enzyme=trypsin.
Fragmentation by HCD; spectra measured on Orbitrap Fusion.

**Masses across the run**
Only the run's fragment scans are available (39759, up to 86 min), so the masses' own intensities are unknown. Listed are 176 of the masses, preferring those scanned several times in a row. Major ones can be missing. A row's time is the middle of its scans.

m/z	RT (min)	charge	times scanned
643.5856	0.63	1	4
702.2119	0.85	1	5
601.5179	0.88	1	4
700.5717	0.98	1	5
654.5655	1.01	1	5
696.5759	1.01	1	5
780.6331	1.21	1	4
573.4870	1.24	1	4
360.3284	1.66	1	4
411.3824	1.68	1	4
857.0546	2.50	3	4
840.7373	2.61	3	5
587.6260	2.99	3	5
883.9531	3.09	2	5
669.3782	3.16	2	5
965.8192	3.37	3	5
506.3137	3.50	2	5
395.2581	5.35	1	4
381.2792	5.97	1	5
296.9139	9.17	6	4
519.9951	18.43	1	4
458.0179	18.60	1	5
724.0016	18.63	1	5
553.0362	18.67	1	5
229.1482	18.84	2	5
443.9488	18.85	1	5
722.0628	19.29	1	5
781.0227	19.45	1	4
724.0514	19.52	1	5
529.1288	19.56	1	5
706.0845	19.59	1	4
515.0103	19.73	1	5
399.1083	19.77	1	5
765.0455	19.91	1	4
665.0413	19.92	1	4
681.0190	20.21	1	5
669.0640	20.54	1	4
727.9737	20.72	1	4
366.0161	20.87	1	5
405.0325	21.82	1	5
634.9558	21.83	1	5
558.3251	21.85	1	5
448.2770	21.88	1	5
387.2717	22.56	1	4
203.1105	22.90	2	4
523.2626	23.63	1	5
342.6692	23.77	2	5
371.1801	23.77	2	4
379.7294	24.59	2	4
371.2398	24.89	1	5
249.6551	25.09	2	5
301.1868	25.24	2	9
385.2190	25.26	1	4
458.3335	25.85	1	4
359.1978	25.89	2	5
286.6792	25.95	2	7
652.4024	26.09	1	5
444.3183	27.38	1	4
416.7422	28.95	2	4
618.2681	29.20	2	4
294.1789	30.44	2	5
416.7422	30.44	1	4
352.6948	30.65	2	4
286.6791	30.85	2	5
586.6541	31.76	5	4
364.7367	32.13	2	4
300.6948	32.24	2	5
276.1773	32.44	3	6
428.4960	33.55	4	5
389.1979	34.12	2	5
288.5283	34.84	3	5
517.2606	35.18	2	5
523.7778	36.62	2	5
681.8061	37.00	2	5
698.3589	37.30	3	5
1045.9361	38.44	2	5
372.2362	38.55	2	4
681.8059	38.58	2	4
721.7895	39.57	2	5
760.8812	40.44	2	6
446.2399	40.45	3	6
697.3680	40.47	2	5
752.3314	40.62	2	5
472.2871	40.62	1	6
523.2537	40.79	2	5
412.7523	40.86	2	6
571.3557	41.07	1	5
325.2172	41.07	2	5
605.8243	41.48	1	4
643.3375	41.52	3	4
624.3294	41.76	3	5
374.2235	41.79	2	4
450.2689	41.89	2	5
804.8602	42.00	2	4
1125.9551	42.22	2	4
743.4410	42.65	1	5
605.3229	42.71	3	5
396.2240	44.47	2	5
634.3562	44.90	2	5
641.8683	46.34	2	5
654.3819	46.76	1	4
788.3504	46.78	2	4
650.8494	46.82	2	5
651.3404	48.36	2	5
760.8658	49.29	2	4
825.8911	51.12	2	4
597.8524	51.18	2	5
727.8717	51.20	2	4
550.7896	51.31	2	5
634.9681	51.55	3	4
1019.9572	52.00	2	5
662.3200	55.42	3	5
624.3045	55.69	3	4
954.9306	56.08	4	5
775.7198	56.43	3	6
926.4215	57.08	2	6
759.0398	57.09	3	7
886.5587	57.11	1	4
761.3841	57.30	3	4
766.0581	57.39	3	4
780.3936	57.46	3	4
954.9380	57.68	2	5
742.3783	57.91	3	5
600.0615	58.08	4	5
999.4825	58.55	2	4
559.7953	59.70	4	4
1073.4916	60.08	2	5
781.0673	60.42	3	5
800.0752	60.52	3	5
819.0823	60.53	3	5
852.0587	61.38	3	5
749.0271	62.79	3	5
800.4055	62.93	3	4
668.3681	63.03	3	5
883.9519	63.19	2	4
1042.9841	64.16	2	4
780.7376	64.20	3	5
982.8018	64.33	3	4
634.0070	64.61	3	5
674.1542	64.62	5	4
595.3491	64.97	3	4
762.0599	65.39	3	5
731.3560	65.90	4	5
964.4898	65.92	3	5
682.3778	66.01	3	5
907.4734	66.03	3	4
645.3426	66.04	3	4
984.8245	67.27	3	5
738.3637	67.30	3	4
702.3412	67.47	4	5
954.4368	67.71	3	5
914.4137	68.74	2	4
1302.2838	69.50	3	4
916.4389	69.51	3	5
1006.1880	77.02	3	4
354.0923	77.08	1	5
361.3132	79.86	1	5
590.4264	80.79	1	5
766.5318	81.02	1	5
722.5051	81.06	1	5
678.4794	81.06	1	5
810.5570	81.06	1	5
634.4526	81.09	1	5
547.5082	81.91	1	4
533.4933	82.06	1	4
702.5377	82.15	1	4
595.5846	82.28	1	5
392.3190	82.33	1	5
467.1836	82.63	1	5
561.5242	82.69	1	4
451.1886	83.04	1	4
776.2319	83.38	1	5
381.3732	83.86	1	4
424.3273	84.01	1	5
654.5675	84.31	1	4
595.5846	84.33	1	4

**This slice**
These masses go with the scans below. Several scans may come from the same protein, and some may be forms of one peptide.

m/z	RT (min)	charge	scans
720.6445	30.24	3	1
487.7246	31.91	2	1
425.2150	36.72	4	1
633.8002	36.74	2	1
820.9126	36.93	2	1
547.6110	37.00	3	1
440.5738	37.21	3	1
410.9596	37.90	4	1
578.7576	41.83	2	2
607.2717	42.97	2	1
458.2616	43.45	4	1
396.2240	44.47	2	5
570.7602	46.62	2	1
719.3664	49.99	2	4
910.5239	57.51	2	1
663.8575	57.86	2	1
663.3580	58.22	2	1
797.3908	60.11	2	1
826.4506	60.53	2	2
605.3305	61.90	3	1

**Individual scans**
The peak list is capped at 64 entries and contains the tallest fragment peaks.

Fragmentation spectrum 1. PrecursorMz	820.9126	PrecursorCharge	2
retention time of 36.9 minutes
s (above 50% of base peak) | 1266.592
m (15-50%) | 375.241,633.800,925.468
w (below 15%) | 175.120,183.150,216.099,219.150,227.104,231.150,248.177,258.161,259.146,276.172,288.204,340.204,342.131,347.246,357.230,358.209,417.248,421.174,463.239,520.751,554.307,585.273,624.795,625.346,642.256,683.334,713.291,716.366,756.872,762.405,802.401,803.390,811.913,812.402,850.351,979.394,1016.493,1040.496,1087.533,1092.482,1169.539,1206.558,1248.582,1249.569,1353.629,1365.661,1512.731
First choice: KFVPEDYHAHEIR [99%]
Fragment matches:
175.120,y1
227.104,internal-PE
248.177,a2
258.161,b2-H2O
259.146,b2-NH3
276.172,b2
288.204,y2
342.131,internal-PED
347.246,a3
357.230,b3-H2O
375.241,b3
417.248,y3
463.239,y7(2+)
520.751,y8(2+)
554.307,y4
585.273,y9(2+)
624.795,y10-H2O(2+)
625.346,y5
633.800,y10(2+)
642.256,internal-PEDYH
683.334,y11(2+)
713.291,internal-PEDYHA
716.366,b6
756.872,y12(2+)
762.405,y6
811.913,parent-H2O(2+)
812.402,parent-NH3(2+)
925.468,y7
1016.493,b8
1040.496,y8
1087.533,b9
1169.539,y9
1248.582,y10-H2O
1249.569,y10-NH3
1266.592,y10
1353.629,b11
1365.661,y11
1512.731,y12

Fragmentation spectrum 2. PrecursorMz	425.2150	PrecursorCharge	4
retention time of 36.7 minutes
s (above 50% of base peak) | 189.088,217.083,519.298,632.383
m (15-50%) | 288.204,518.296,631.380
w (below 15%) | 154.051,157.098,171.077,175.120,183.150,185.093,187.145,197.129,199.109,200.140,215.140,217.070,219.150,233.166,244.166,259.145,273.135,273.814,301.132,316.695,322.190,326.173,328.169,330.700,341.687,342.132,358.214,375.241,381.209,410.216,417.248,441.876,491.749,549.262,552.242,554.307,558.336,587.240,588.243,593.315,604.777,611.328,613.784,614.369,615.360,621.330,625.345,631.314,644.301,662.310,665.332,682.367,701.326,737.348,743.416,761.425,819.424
Against scan 1, the neutral mass is about 57.02 Da heavier. Recurring here: that scan's b3, y1, y2 and y3. Shifted by that mass, divided by the ion's charge: scan 1's y4 to 611.328, y5 to 682.367, y6 to 819.424, y7(2+) to 491.749, y8(2+) to 549.262.
First choice: KFVPEDYHAH[Carbamidomethyl]EIR [75%]
Fragment matches:
175.120,y1
259.145,b2-NH3
273.814,y6(3+)
288.204,y2
326.173,internal-VPE
328.169,y7(3+)
341.687,y5(2+)
342.132,internal-PED
358.214,b3-NH3
375.241,b3
410.216,y6(2+)
417.248,y3
441.876,y10(3+)
491.749,y7(2+)
549.262,y8(2+)
593.315,y4-H2O
604.777,y9-H2O(2+)
611.328,y4
613.784,y9(2+)
662.310,y10(2+)
682.367,y5
819.424,y6

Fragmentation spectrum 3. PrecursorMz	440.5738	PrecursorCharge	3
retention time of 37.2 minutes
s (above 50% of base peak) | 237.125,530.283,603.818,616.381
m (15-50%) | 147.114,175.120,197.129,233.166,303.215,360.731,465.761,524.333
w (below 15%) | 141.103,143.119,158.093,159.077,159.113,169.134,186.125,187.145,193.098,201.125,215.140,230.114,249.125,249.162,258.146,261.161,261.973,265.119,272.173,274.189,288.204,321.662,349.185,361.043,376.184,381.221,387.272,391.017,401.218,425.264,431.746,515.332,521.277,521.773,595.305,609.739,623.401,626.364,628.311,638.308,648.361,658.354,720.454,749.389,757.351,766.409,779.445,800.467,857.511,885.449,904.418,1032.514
First choice: IFEGLGRDEKR [99%]
Fragment matches:
158.093,y1-NH3
175.120,y1
233.166,a2
261.161,b2
303.215,y2
465.761,y8(2+)
521.277,y9-H2O(2+)
521.773,y9-NH3(2+)
530.283,y9(2+)
595.305,y10-NH3(2+)
603.818,y10(2+)

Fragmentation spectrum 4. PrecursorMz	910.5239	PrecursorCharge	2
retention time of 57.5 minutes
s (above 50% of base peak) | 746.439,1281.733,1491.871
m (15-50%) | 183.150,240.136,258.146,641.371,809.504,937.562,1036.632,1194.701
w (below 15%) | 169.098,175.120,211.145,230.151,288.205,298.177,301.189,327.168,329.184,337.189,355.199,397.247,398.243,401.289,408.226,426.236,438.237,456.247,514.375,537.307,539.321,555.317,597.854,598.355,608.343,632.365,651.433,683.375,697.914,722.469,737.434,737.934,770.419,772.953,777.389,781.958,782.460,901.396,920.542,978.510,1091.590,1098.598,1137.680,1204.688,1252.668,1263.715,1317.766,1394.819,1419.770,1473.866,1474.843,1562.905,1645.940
First choice: GSLAPISGTVQSAHLIIR [99%]
Fragment matches:
169.098,internal-AP
175.120,y1
183.150,internal-PI-CO
211.145,internal-PI
230.151,a3
240.136,b3-H2O
258.146,b3
288.205,y2
298.177,internal-PIS
301.189,a4
329.184,b4
355.199,internal-PISG
398.243,a5
401.289,y3
408.226,b5-H2O
426.236,b5
456.247,internal-PISGT
514.375,y4
539.321,b6
555.317,internal-PISGTV
597.854,y11(2+)
598.355,y11(2+)+i
608.343,b7-H2O
632.365,y12-H2O(2+)
641.371,y12(2+)
651.433,y5
683.375,b8
697.914,y13(2+)
722.469,y6
737.434,y14-H2O(2+)
737.934,y14-H2O(2+)+i
746.439,y14(2+)
772.953,y15-H2O(2+)
781.958,y15(2+)
782.460,y15(2+)+i
809.504,y7
920.542,y8-NH3
937.562,y8
1036.632,y9
1137.680,y10
1194.701,y11
1263.715,y12-H2O
1281.733,y12
1394.819,y13
1419.770,b15
1473.866,y14-H2O
1474.843,y14-NH3
1491.871,y14
1562.905,y15
1645.940,b17

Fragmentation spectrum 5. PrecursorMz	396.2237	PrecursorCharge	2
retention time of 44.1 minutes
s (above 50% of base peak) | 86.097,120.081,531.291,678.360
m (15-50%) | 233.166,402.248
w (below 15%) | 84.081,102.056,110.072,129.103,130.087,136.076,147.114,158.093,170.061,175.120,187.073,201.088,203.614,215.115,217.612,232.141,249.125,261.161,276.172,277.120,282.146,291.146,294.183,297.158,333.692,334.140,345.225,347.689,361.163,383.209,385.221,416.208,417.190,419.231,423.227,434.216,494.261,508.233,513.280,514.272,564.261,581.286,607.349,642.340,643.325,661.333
First choice: IFEGLGR [99%]
Fragment matches:
86.097,immonium L/I
102.056,immonium E
120.081,immonium F
158.093,y1-NH3
175.120,y1
187.073,internal-EG
215.115,y2-NH3
232.141,y2
233.166,a2
249.125,internal-FE-CO
261.161,b2
277.120,internal-FE
334.140,internal-FEG
345.225,y3
385.221,y4-NH3
402.248,y4
513.280,y5-H2O
531.291,y5
661.333,y6-NH3
678.360,y6

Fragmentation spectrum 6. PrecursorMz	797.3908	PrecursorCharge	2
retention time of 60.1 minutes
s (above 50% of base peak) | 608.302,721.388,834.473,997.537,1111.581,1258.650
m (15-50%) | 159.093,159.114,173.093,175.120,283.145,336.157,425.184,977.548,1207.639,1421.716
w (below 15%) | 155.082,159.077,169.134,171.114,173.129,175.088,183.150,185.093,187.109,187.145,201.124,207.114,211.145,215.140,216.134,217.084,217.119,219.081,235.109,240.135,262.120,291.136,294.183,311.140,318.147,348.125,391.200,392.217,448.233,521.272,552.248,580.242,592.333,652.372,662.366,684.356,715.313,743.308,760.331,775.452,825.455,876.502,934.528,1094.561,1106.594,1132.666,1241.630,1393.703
First choice: TAYFNYIISSTSAR [90%]
Fragment matches:
155.082,b2-H2O
159.077,internal-SA
173.093,b2
173.129,internal-IS-CO
175.120,y1
201.124,internal-IS
207.114,internal-AY-CO
235.109,internal-AY
262.120,internal-FN
283.145,internal-YF-CO
311.140,internal-YF
318.147,b3-H2O
336.157,b3
391.200,internal-NYI
425.184,internal-YFN
521.272,y5
580.242,b5-NH3
608.302,y6
721.388,y7
743.308,b6-NH3
760.331,b6
834.473,y8
997.537,y9
1094.561,y10-NH3
1111.581,y10
1241.630,y11-NH3
1258.650,y11
1421.716,y12

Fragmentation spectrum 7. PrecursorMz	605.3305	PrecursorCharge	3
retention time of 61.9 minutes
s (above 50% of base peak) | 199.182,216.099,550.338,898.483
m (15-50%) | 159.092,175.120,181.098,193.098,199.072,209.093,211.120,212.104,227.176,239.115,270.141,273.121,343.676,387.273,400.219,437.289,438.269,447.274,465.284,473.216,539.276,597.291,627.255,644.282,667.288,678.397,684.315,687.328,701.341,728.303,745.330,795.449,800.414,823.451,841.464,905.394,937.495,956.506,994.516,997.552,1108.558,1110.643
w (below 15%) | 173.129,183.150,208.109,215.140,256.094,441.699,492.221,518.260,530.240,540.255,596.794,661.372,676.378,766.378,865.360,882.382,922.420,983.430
First choice: QPPPHFLVGYQYLVR [99%]
Fragment matches:
175.120,y1
208.109,b2-H2O
209.093,b2-NH3
270.141,b5-H2O(2+)
343.676,b6-H2O(2+)
387.273,y3
400.219,b7-H2O(2+)
539.276,b5-H2O
540.255,b5-NH3
550.338,y4
661.372,y5-NH3
678.397,y5
687.328,b6-NH3
800.414,b7-NH3
841.464,y6
898.483,y7
956.506,b9-NH3
997.552,y8
1110.643,y9

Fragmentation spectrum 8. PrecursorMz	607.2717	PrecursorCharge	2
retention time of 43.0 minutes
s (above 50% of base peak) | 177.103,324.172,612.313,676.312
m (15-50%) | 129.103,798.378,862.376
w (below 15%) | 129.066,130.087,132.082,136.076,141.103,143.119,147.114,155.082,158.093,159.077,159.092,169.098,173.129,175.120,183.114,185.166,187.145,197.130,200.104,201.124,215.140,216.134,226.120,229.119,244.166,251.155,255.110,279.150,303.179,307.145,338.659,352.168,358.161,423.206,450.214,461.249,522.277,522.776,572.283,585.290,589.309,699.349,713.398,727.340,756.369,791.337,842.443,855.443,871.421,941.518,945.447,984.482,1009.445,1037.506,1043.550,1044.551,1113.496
First choice: [Carbamidomethyl]-FFADPEM[Oxidation]QR [90%]
Fragment matches:
158.093,y1-NH3
175.120,y1
177.103,a1
303.179,y2
324.172,a2
338.659,y5(2+)
352.168,b2
423.206,b3
450.214,y3
612.313,y5-CH4SO
676.312,y5
727.340,y6-CH4SO
791.337,y6
798.378,y7-CH4SO
862.376,y7
945.447,y8-CH4SO
1009.445,y8

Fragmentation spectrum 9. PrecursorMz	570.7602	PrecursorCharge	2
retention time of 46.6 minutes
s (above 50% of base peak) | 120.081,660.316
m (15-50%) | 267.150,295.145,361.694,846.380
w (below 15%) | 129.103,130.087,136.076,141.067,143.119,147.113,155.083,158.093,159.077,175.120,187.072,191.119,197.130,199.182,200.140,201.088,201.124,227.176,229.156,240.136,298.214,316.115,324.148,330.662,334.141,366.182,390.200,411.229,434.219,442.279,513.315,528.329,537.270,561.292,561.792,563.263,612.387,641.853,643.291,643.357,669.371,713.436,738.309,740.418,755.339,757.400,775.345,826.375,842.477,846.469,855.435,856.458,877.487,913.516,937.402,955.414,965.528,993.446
First choice: FFADPEMQR [99%]
Fragment matches:
120.081,immonium F
158.093,y1-NH3
159.077,internal-AD-CO
175.120,y1
187.072,internal-AD
267.150,a2
295.145,b2
330.662,y5(2+)
334.141,internal-FAD
366.182,b3
434.219,y3
563.263,y4
643.291,y5-NH3
660.316,y5
775.345,y6
846.380,y7
993.446,y8

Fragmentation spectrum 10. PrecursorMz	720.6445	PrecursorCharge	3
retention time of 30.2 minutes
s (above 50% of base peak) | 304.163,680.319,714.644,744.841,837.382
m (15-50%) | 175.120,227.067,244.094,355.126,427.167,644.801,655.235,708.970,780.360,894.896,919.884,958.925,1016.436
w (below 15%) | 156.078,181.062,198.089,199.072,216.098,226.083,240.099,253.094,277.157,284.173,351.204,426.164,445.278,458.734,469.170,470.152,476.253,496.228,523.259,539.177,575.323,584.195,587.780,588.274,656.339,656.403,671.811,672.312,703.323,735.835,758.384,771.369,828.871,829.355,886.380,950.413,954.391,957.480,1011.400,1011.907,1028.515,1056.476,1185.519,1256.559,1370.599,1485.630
First choice: QDQDNAEANEEQVGRGDER [99%]
Fragment matches:
175.120,y1
216.098,a2
226.083,b2-H2O
227.067,b2-NH3
244.094,b2
304.163,y2
355.126,b3-NH3
458.734,y8(2+)
469.170,b4-H2O
470.152,b4-NH3
523.259,y9(2+)
584.195,b5-NH3
587.780,y10(2+)
644.801,y11(2+)
655.235,b6-NH3
671.811,y12-NH3(2+)
672.312,y6-NH3
680.319,y12(2+)
714.644,parent-H2O(3+)
735.835,y13-H2O(2+)
744.841,y13(2+)
780.360,y14(2+)
828.871,y15-NH3(2+)
837.382,y15(2+)
886.380,y16-NH3(2+)
894.896,y16(2+)
919.884,b17-H2O(2+)
950.413,y17-NH3(2+)
958.925,y17(2+)
1016.436,y18(2+)

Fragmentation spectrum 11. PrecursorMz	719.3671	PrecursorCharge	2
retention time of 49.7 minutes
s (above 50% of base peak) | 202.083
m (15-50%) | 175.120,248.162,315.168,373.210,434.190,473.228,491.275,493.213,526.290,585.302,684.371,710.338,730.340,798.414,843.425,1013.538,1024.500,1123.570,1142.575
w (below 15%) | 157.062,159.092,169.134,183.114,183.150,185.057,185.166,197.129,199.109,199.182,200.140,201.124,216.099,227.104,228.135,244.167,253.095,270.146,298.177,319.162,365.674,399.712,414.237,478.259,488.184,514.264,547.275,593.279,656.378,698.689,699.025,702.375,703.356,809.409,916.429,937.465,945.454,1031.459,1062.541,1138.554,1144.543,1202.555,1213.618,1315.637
First choice: SNIVSQVYLN[Deamidated]GDK [99%]
Fragment matches:
185.057,b2-NH3
202.083,b2
315.168,b3
319.162,y3
414.237,b4
434.190,y4
547.275,y5
710.338,y6
809.409,y7
937.465,y8
1024.500,y9
1123.570,y10

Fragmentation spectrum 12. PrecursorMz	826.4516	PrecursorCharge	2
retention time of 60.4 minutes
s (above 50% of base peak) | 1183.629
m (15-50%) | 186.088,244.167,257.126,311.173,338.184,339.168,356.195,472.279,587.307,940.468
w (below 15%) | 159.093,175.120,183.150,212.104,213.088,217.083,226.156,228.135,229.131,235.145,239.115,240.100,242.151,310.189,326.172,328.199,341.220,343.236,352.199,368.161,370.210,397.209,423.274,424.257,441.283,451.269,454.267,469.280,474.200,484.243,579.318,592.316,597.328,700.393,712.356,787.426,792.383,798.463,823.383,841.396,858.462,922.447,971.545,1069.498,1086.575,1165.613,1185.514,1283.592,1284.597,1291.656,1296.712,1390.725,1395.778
First choice: QGAVIPDIASLDEVPK [99%]
Fragment matches:
186.088,b2
213.088,internal-PD
226.156,y2-H2O
228.135,internal-GAV
229.131,a3
239.115,b3-H2O
240.100,b3-NH3
244.167,y2
257.126,b3
326.172,internal-IPD
328.199,a4
338.184,b4-H2O
339.168,b4-NH3
341.220,internal-GAVI
343.236,y3
356.195,b4
397.209,internal-PDIA
441.283,a5
451.269,b5-H2O
454.267,y4-H2O
469.280,b5
472.279,y4
484.243,internal-PDIAS
587.307,y5
592.316,y11(2+)
597.328,internal-PDIASL
700.393,y6
787.426,y7
858.462,y8
971.545,y9
1086.575,y10
1165.613,y11-H2O
1183.629,y11
1291.656,b13-H2O
1296.712,y12
1390.725,b14-H2O
1395.778,y13

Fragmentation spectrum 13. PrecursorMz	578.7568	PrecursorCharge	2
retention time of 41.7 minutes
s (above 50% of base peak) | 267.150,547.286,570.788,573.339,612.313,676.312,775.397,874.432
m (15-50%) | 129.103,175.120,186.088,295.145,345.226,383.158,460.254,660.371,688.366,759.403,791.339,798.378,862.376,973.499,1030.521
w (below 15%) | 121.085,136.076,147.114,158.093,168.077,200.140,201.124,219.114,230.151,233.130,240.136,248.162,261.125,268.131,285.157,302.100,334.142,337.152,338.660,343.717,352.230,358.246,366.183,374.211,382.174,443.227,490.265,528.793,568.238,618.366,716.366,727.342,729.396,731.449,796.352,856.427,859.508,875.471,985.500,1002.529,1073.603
Compared with scan 9, this peptide measures about 15.99 Da heavier. Shared peaks include scan 9's b2, b3 and y1. Moved by the same mass, divided by the ion's charge: that scan's y5 to 676.312, y5(2+) to 338.660, y6 to 791.339, y7 to 862.376.
First choice: FFADPEM[Oxidation]QR [99%]
Fragment matches:
158.093,y1-NH3
175.120,y1
267.150,a2
295.145,b2
334.142,internal-FAD
338.660,y5(2+)
366.183,b3
612.313,y5-CH4SO
676.312,y5
727.342,y6-CH4SO
791.339,y6
798.378,y7-CH4SO
862.376,y7
Likely co-fragmented peptide: KTKPYIQVDIGGGQTK (3+), giving y1 147.114, b2 230.151, y2 248.162, b3 358.246, y5 490.265, y6 547.286, b5 618.366, y7 660.371, b6 731.449, y8 775.397, b7 859.508, y10 1002.529, b9 1073.603

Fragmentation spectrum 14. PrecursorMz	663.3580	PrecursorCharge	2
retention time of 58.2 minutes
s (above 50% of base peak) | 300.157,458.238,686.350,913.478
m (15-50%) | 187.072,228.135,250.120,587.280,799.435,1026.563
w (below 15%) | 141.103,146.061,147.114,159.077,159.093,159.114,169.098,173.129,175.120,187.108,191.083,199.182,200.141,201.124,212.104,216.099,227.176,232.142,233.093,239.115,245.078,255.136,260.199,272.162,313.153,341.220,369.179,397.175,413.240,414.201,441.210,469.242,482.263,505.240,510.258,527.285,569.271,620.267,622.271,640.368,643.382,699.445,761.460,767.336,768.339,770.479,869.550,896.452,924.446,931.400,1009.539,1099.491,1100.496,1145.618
First choice: DALLNIVEPEGR [99%]
Fragment matches:
159.077,a2
175.120,y1
187.072,b2
199.182,internal-LL-CO
200.141,internal-LN-CO
227.176,internal-LL
228.135,internal-LN
232.142,y2
272.162,a3
300.157,b3
341.220,internal-LLN
413.240,b4
441.210,y4-NH3
458.238,y4
510.258,b5-NH3
527.285,b5
569.271,y5-H2O
587.280,y5
640.368,b6
686.350,y6
799.435,y7
896.452,y8-NH3
913.478,y8
1009.539,y9-NH3
1026.563,y9

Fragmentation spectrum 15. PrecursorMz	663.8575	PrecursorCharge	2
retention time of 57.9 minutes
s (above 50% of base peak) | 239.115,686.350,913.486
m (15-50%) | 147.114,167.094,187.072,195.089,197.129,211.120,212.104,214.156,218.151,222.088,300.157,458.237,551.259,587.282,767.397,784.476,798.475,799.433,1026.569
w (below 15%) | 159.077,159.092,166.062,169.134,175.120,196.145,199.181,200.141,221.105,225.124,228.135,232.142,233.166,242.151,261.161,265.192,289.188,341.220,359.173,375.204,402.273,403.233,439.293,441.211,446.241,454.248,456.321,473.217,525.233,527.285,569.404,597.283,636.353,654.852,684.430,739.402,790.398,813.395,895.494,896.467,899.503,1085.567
First choice: DALLNIVEPEGR picked at isotope +1 [99%]
Fragment matches:
159.077,a2
175.120,y1
187.072,b2
232.142,y2
300.157,b3
341.220,internal-LLN
441.211,y4-NH3
458.237,y4
527.285,b5
587.282,y5
654.852,parent-NH3(2+)
686.350,y6
799.433,y7
913.486,y8
1026.569,y9

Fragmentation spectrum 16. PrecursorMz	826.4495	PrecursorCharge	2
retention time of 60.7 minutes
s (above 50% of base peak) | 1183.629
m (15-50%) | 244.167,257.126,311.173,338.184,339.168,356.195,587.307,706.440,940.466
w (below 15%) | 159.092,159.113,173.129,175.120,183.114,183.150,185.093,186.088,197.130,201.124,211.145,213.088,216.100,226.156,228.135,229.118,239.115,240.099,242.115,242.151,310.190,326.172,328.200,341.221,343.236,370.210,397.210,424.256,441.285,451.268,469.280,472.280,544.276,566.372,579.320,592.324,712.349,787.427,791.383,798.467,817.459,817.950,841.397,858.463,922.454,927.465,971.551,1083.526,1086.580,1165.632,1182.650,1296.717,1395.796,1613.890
The same precursor as scan 12 and at about the same time. Recurring here: scan 12's y7, y8, y9, y10, y11, y11(2+), y12 and y13.
First choice: QGAVIPDIASLDEVPK [99%]
Fragment matches:
173.129,internal-SL-CO
183.114,internal-SL-H2O
183.150,internal-IP-CO
185.093,internal-PD-CO
186.088,b2
197.130,internal-VP
201.124,internal-SL
211.145,internal-IP
213.088,internal-PD
226.156,y2-H2O
228.135,internal-GAV
229.118,internal-DI
239.115,b3-H2O
240.099,b3-NH3
244.167,y2
257.126,b3
326.172,internal-IPD
328.200,a4
338.184,b4-H2O
339.168,b4-NH3
341.221,internal-GAVI
343.236,y3
356.195,b4
397.210,internal-PDIA
441.285,a5
451.268,b5-H2O
469.280,b5
472.280,y4
587.307,y5
592.324,y11(2+)
787.427,y7
817.459,parent-H2O(2+)
817.950,parent-NH3(2+)
858.463,y8
971.551,y9
1086.580,y10
1165.632,y11-H2O
1183.629,y11
1296.717,y12
1395.796,y13

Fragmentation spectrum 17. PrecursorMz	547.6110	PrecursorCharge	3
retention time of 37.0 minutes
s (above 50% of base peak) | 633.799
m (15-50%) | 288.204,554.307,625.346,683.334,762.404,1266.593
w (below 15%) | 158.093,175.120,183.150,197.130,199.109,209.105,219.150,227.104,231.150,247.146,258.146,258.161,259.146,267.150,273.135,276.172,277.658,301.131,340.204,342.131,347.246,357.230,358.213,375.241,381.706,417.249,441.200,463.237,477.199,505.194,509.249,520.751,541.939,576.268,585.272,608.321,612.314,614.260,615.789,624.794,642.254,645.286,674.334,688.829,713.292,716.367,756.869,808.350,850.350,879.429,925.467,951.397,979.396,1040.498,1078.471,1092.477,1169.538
Same neutral mass as scan 1, in a different charge state and at about the same time. Recurring here: scan 1's y8, y8(2+), y9, y9(2+), y10, y10(2+), y11(2+) and y12(2+).
First choice: KFVPEDYHAHEIR [99%]
Fragment matches:
158.093,y1-NH3
175.120,y1
197.130,internal-VP
199.109,internal-PE-CO
209.105,internal-HA
219.150,internal-FV-CO
227.104,internal-PE
247.146,internal-FV
258.161,b2-H2O
259.146,b2-NH3
273.135,internal-YH-CO
276.172,b2
277.658,y4(2+)
288.204,y2
301.131,internal-YH
342.131,internal-PED
347.246,a3
357.230,b3-H2O
358.213,b3-NH3
375.241,b3
381.706,y6(2+)
417.249,y3
441.200,internal-VPED
463.237,y7(2+)
505.194,internal-PEDY
520.751,y8(2+)
541.939,parent-NH3(3+)
554.307,y4
576.268,y9-H2O(2+)
585.272,y9(2+)
608.321,y5-NH3
624.794,y10-H2O(2+)
625.346,y5
633.799,y10(2+)
642.254,internal-PEDYH
674.334,y11-H2O(2+)
683.334,y11(2+)
713.292,internal-PEDYHA
716.367,b6
756.869,y12(2+)
762.404,y6
879.429,b7
925.467,y7
1040.498,y8
1169.538,y9
1266.593,y10

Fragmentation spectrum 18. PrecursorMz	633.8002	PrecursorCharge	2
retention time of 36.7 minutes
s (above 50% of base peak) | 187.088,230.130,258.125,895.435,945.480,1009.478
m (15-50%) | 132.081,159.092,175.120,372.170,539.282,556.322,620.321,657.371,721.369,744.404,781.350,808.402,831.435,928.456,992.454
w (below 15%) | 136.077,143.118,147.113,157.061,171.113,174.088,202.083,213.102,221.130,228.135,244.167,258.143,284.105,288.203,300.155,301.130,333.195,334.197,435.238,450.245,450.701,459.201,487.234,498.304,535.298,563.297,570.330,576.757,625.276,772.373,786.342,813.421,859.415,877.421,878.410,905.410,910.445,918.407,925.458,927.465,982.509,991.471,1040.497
First choice: AWNSSTGQM[Oxidation]LR [99%]
Fragment matches:
159.092,immonium W
174.088,internal-NS-CO
175.120,y1
202.083,internal-NS
230.130,a2
258.125,b2
288.203,y2
301.130,internal-WN
372.170,b3
435.238,y3
459.201,b4
556.322,y5-CH4SO
563.297,y4
620.321,y5
657.371,y6-CH4SO
721.369,y6
744.404,y7-CH4SO
808.402,y7
831.435,y8-CH4SO
877.421,y8-H2O
878.410,y8-NH3
895.435,y8
945.480,y9-CH4SO
991.471,y9-H2O
992.454,y9-NH3
1009.478,y9

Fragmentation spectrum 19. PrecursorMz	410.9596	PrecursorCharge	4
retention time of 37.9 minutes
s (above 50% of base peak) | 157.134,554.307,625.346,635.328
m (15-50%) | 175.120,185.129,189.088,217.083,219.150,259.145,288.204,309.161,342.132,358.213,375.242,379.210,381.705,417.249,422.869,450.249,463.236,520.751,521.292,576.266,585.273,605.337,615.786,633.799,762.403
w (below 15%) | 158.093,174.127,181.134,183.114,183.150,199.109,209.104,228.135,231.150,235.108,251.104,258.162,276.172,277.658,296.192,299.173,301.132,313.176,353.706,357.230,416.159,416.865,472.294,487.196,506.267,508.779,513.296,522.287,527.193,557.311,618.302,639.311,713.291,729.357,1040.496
The same neutral mass as scan 1, in a different charge state. The peaks in common include that scan's y4, y5, y6, y7(2+), y8, y8(2+), y9(2+) and y10(2+).
First choice: KFVPEDYHAHEIR [99%]
Fragment matches:
158.093,y1-NH3
175.120,y1
209.104,internal-HA
228.135,b4-NH3(2+)
258.162,b2-H2O
259.145,b2-NH3
276.172,b2
277.658,y4(2+)
288.204,y2
301.132,internal-YH
309.161,y7(3+)
313.176,y5(2+)
342.132,internal-PED
357.230,b3-H2O
358.213,b3-NH3
375.242,b3
381.705,y6(2+)
416.159,internal-DYH
417.249,y3
422.869,y10(3+)
463.236,y7(2+)
472.294,b4
487.196,internal-DYHA
520.751,y8(2+)
554.307,y4
576.266,y9-H2O(2+)
585.273,y9(2+)
625.346,y5
633.799,y10(2+)
713.291,internal-PEDYHA
762.403,y6
1040.496,y8

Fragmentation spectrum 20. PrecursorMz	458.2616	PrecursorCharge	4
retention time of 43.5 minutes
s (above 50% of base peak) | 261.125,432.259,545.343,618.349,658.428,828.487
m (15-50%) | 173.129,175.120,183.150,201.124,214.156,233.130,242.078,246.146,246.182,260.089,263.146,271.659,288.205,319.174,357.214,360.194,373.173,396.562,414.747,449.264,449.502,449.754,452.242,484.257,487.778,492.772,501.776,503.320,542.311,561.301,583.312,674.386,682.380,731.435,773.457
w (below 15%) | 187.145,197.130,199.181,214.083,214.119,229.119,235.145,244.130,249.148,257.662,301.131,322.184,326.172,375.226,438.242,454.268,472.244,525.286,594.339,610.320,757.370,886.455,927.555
First choice: KIYHTPYVPIDKEVK [99%]
Fragment matches:
246.182,y2
263.146,b4-NH3(2+)
271.659,b4(2+)
322.184,b5(2+)
326.172,internal-PID
357.214,y3-H2O
360.194,internal-PYV
373.173,internal-DKE
375.226,y3
396.562,y10(3+)
414.747,y7(2+)
452.242,b7(2+)
454.268,internal-PIDK
472.244,internal-DKEV
492.772,b8-H2O(2+)
501.776,b8(2+)
503.320,y4
525.286,b4-NH3
542.311,b4
583.312,internal-PIDKE
594.339,y10(2+)
618.349,y5
682.380,internal-PIDKEV
731.435,y6
828.487,y7
886.455,b7-NH3
927.555,y8

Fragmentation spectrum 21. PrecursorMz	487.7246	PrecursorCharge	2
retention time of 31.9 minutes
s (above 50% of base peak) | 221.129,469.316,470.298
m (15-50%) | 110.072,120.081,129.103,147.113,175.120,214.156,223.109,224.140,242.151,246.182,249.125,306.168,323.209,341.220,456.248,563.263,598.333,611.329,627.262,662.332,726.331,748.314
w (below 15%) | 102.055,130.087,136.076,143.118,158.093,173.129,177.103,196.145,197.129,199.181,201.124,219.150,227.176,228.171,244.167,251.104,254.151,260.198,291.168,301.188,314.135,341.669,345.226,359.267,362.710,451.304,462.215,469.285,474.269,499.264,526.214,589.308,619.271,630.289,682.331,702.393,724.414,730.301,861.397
First choice: TFVTM[Oxidation]M[Oxidation]GR [99%]
Fragment matches:
120.081,immonium F
158.093,y1-NH3
175.120,y1
221.129,a2
249.125,b2
314.135,y5(2+)
462.215,y4-CH4SO
526.214,y4
563.263,y5-CH4SO
627.262,y5
662.332,y6-CH4SO
726.331,y6

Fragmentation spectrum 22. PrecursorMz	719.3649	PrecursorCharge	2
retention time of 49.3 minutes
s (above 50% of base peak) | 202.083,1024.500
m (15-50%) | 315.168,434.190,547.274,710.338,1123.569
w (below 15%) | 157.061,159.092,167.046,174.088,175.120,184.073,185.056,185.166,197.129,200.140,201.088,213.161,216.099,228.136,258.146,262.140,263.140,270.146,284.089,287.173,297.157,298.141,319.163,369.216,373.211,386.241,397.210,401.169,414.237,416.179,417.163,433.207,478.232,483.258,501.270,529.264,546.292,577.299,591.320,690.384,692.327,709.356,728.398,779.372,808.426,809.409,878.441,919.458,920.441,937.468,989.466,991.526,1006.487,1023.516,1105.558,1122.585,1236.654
Same precursor as scan 11 and at about the same time. The peaks in common include that scan's y3, y4, y5, y6, y7, y8, y9 and y10.
First choice: SNIVSQVYLN[Deamidated]GDK [99%]
Fragment matches:
174.088,a2
184.073,b2-H2O
185.056,b2-NH3
185.166,internal-IV-CO
200.140,internal-NI-CO
202.083,b2
213.161,internal-IV
216.099,internal-SQ
228.136,internal-NI
262.140,y2
263.140,internal-VY
287.173,a3
297.157,b3-H2O
298.141,b3-NH3
315.168,b3
319.163,y3
386.241,a4
397.210,b4-NH3
401.169,internal-LN[Deamidated]GD
414.237,b4
416.179,y4-H2O
417.163,y4-NH3
434.190,y4
478.232,internal-SQVY
483.258,b5-H2O
501.270,b5
529.264,y5-H2O
547.274,y5
692.327,y6-H2O
710.338,y6
728.398,b7
809.409,y7
919.458,y8-H2O
920.441,y8-NH3
937.468,y8
1006.487,y9-H2O
1024.500,y9
1105.558,y10-H2O
1123.569,y10
1236.654,y11

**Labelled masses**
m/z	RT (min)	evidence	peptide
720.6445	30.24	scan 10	QDQDNAEANEEQVGRGDER
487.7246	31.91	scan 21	TFVTM[Oxidation]M[Oxidation]GR
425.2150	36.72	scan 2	KFVPEDYHAH[Carbamidomethyl]EIR (uncertain)
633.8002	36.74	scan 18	AWNSSTGQM[Oxidation]LR
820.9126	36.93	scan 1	KFVPEDYHAHEIR
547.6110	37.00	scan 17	KFVPEDYHAHEIR
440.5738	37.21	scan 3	IFEGLGRDEKR
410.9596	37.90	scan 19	KFVPEDYHAHEIR
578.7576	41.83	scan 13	FFADPEM[Oxidation]QR
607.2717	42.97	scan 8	[Carbamidomethyl]-FFADPEM[Oxidation]QR
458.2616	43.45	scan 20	KIYHTPYVPIDKEVK
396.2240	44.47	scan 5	IFEGLGR
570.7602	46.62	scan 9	FFADPEMQR
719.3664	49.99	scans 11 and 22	SNIVSQVYLN[Deamidated]GDK
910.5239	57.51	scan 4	GSLAPISGTVQSAHLIIR
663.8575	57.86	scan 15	DALLNIVEPEGR picked at isotope +1
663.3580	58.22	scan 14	DALLNIVEPEGR
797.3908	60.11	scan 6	TAYFNYIISSTSAR
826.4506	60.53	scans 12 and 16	QGAVIPDIASLDEVPK
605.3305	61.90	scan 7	QPPPHFLVGYQYLVR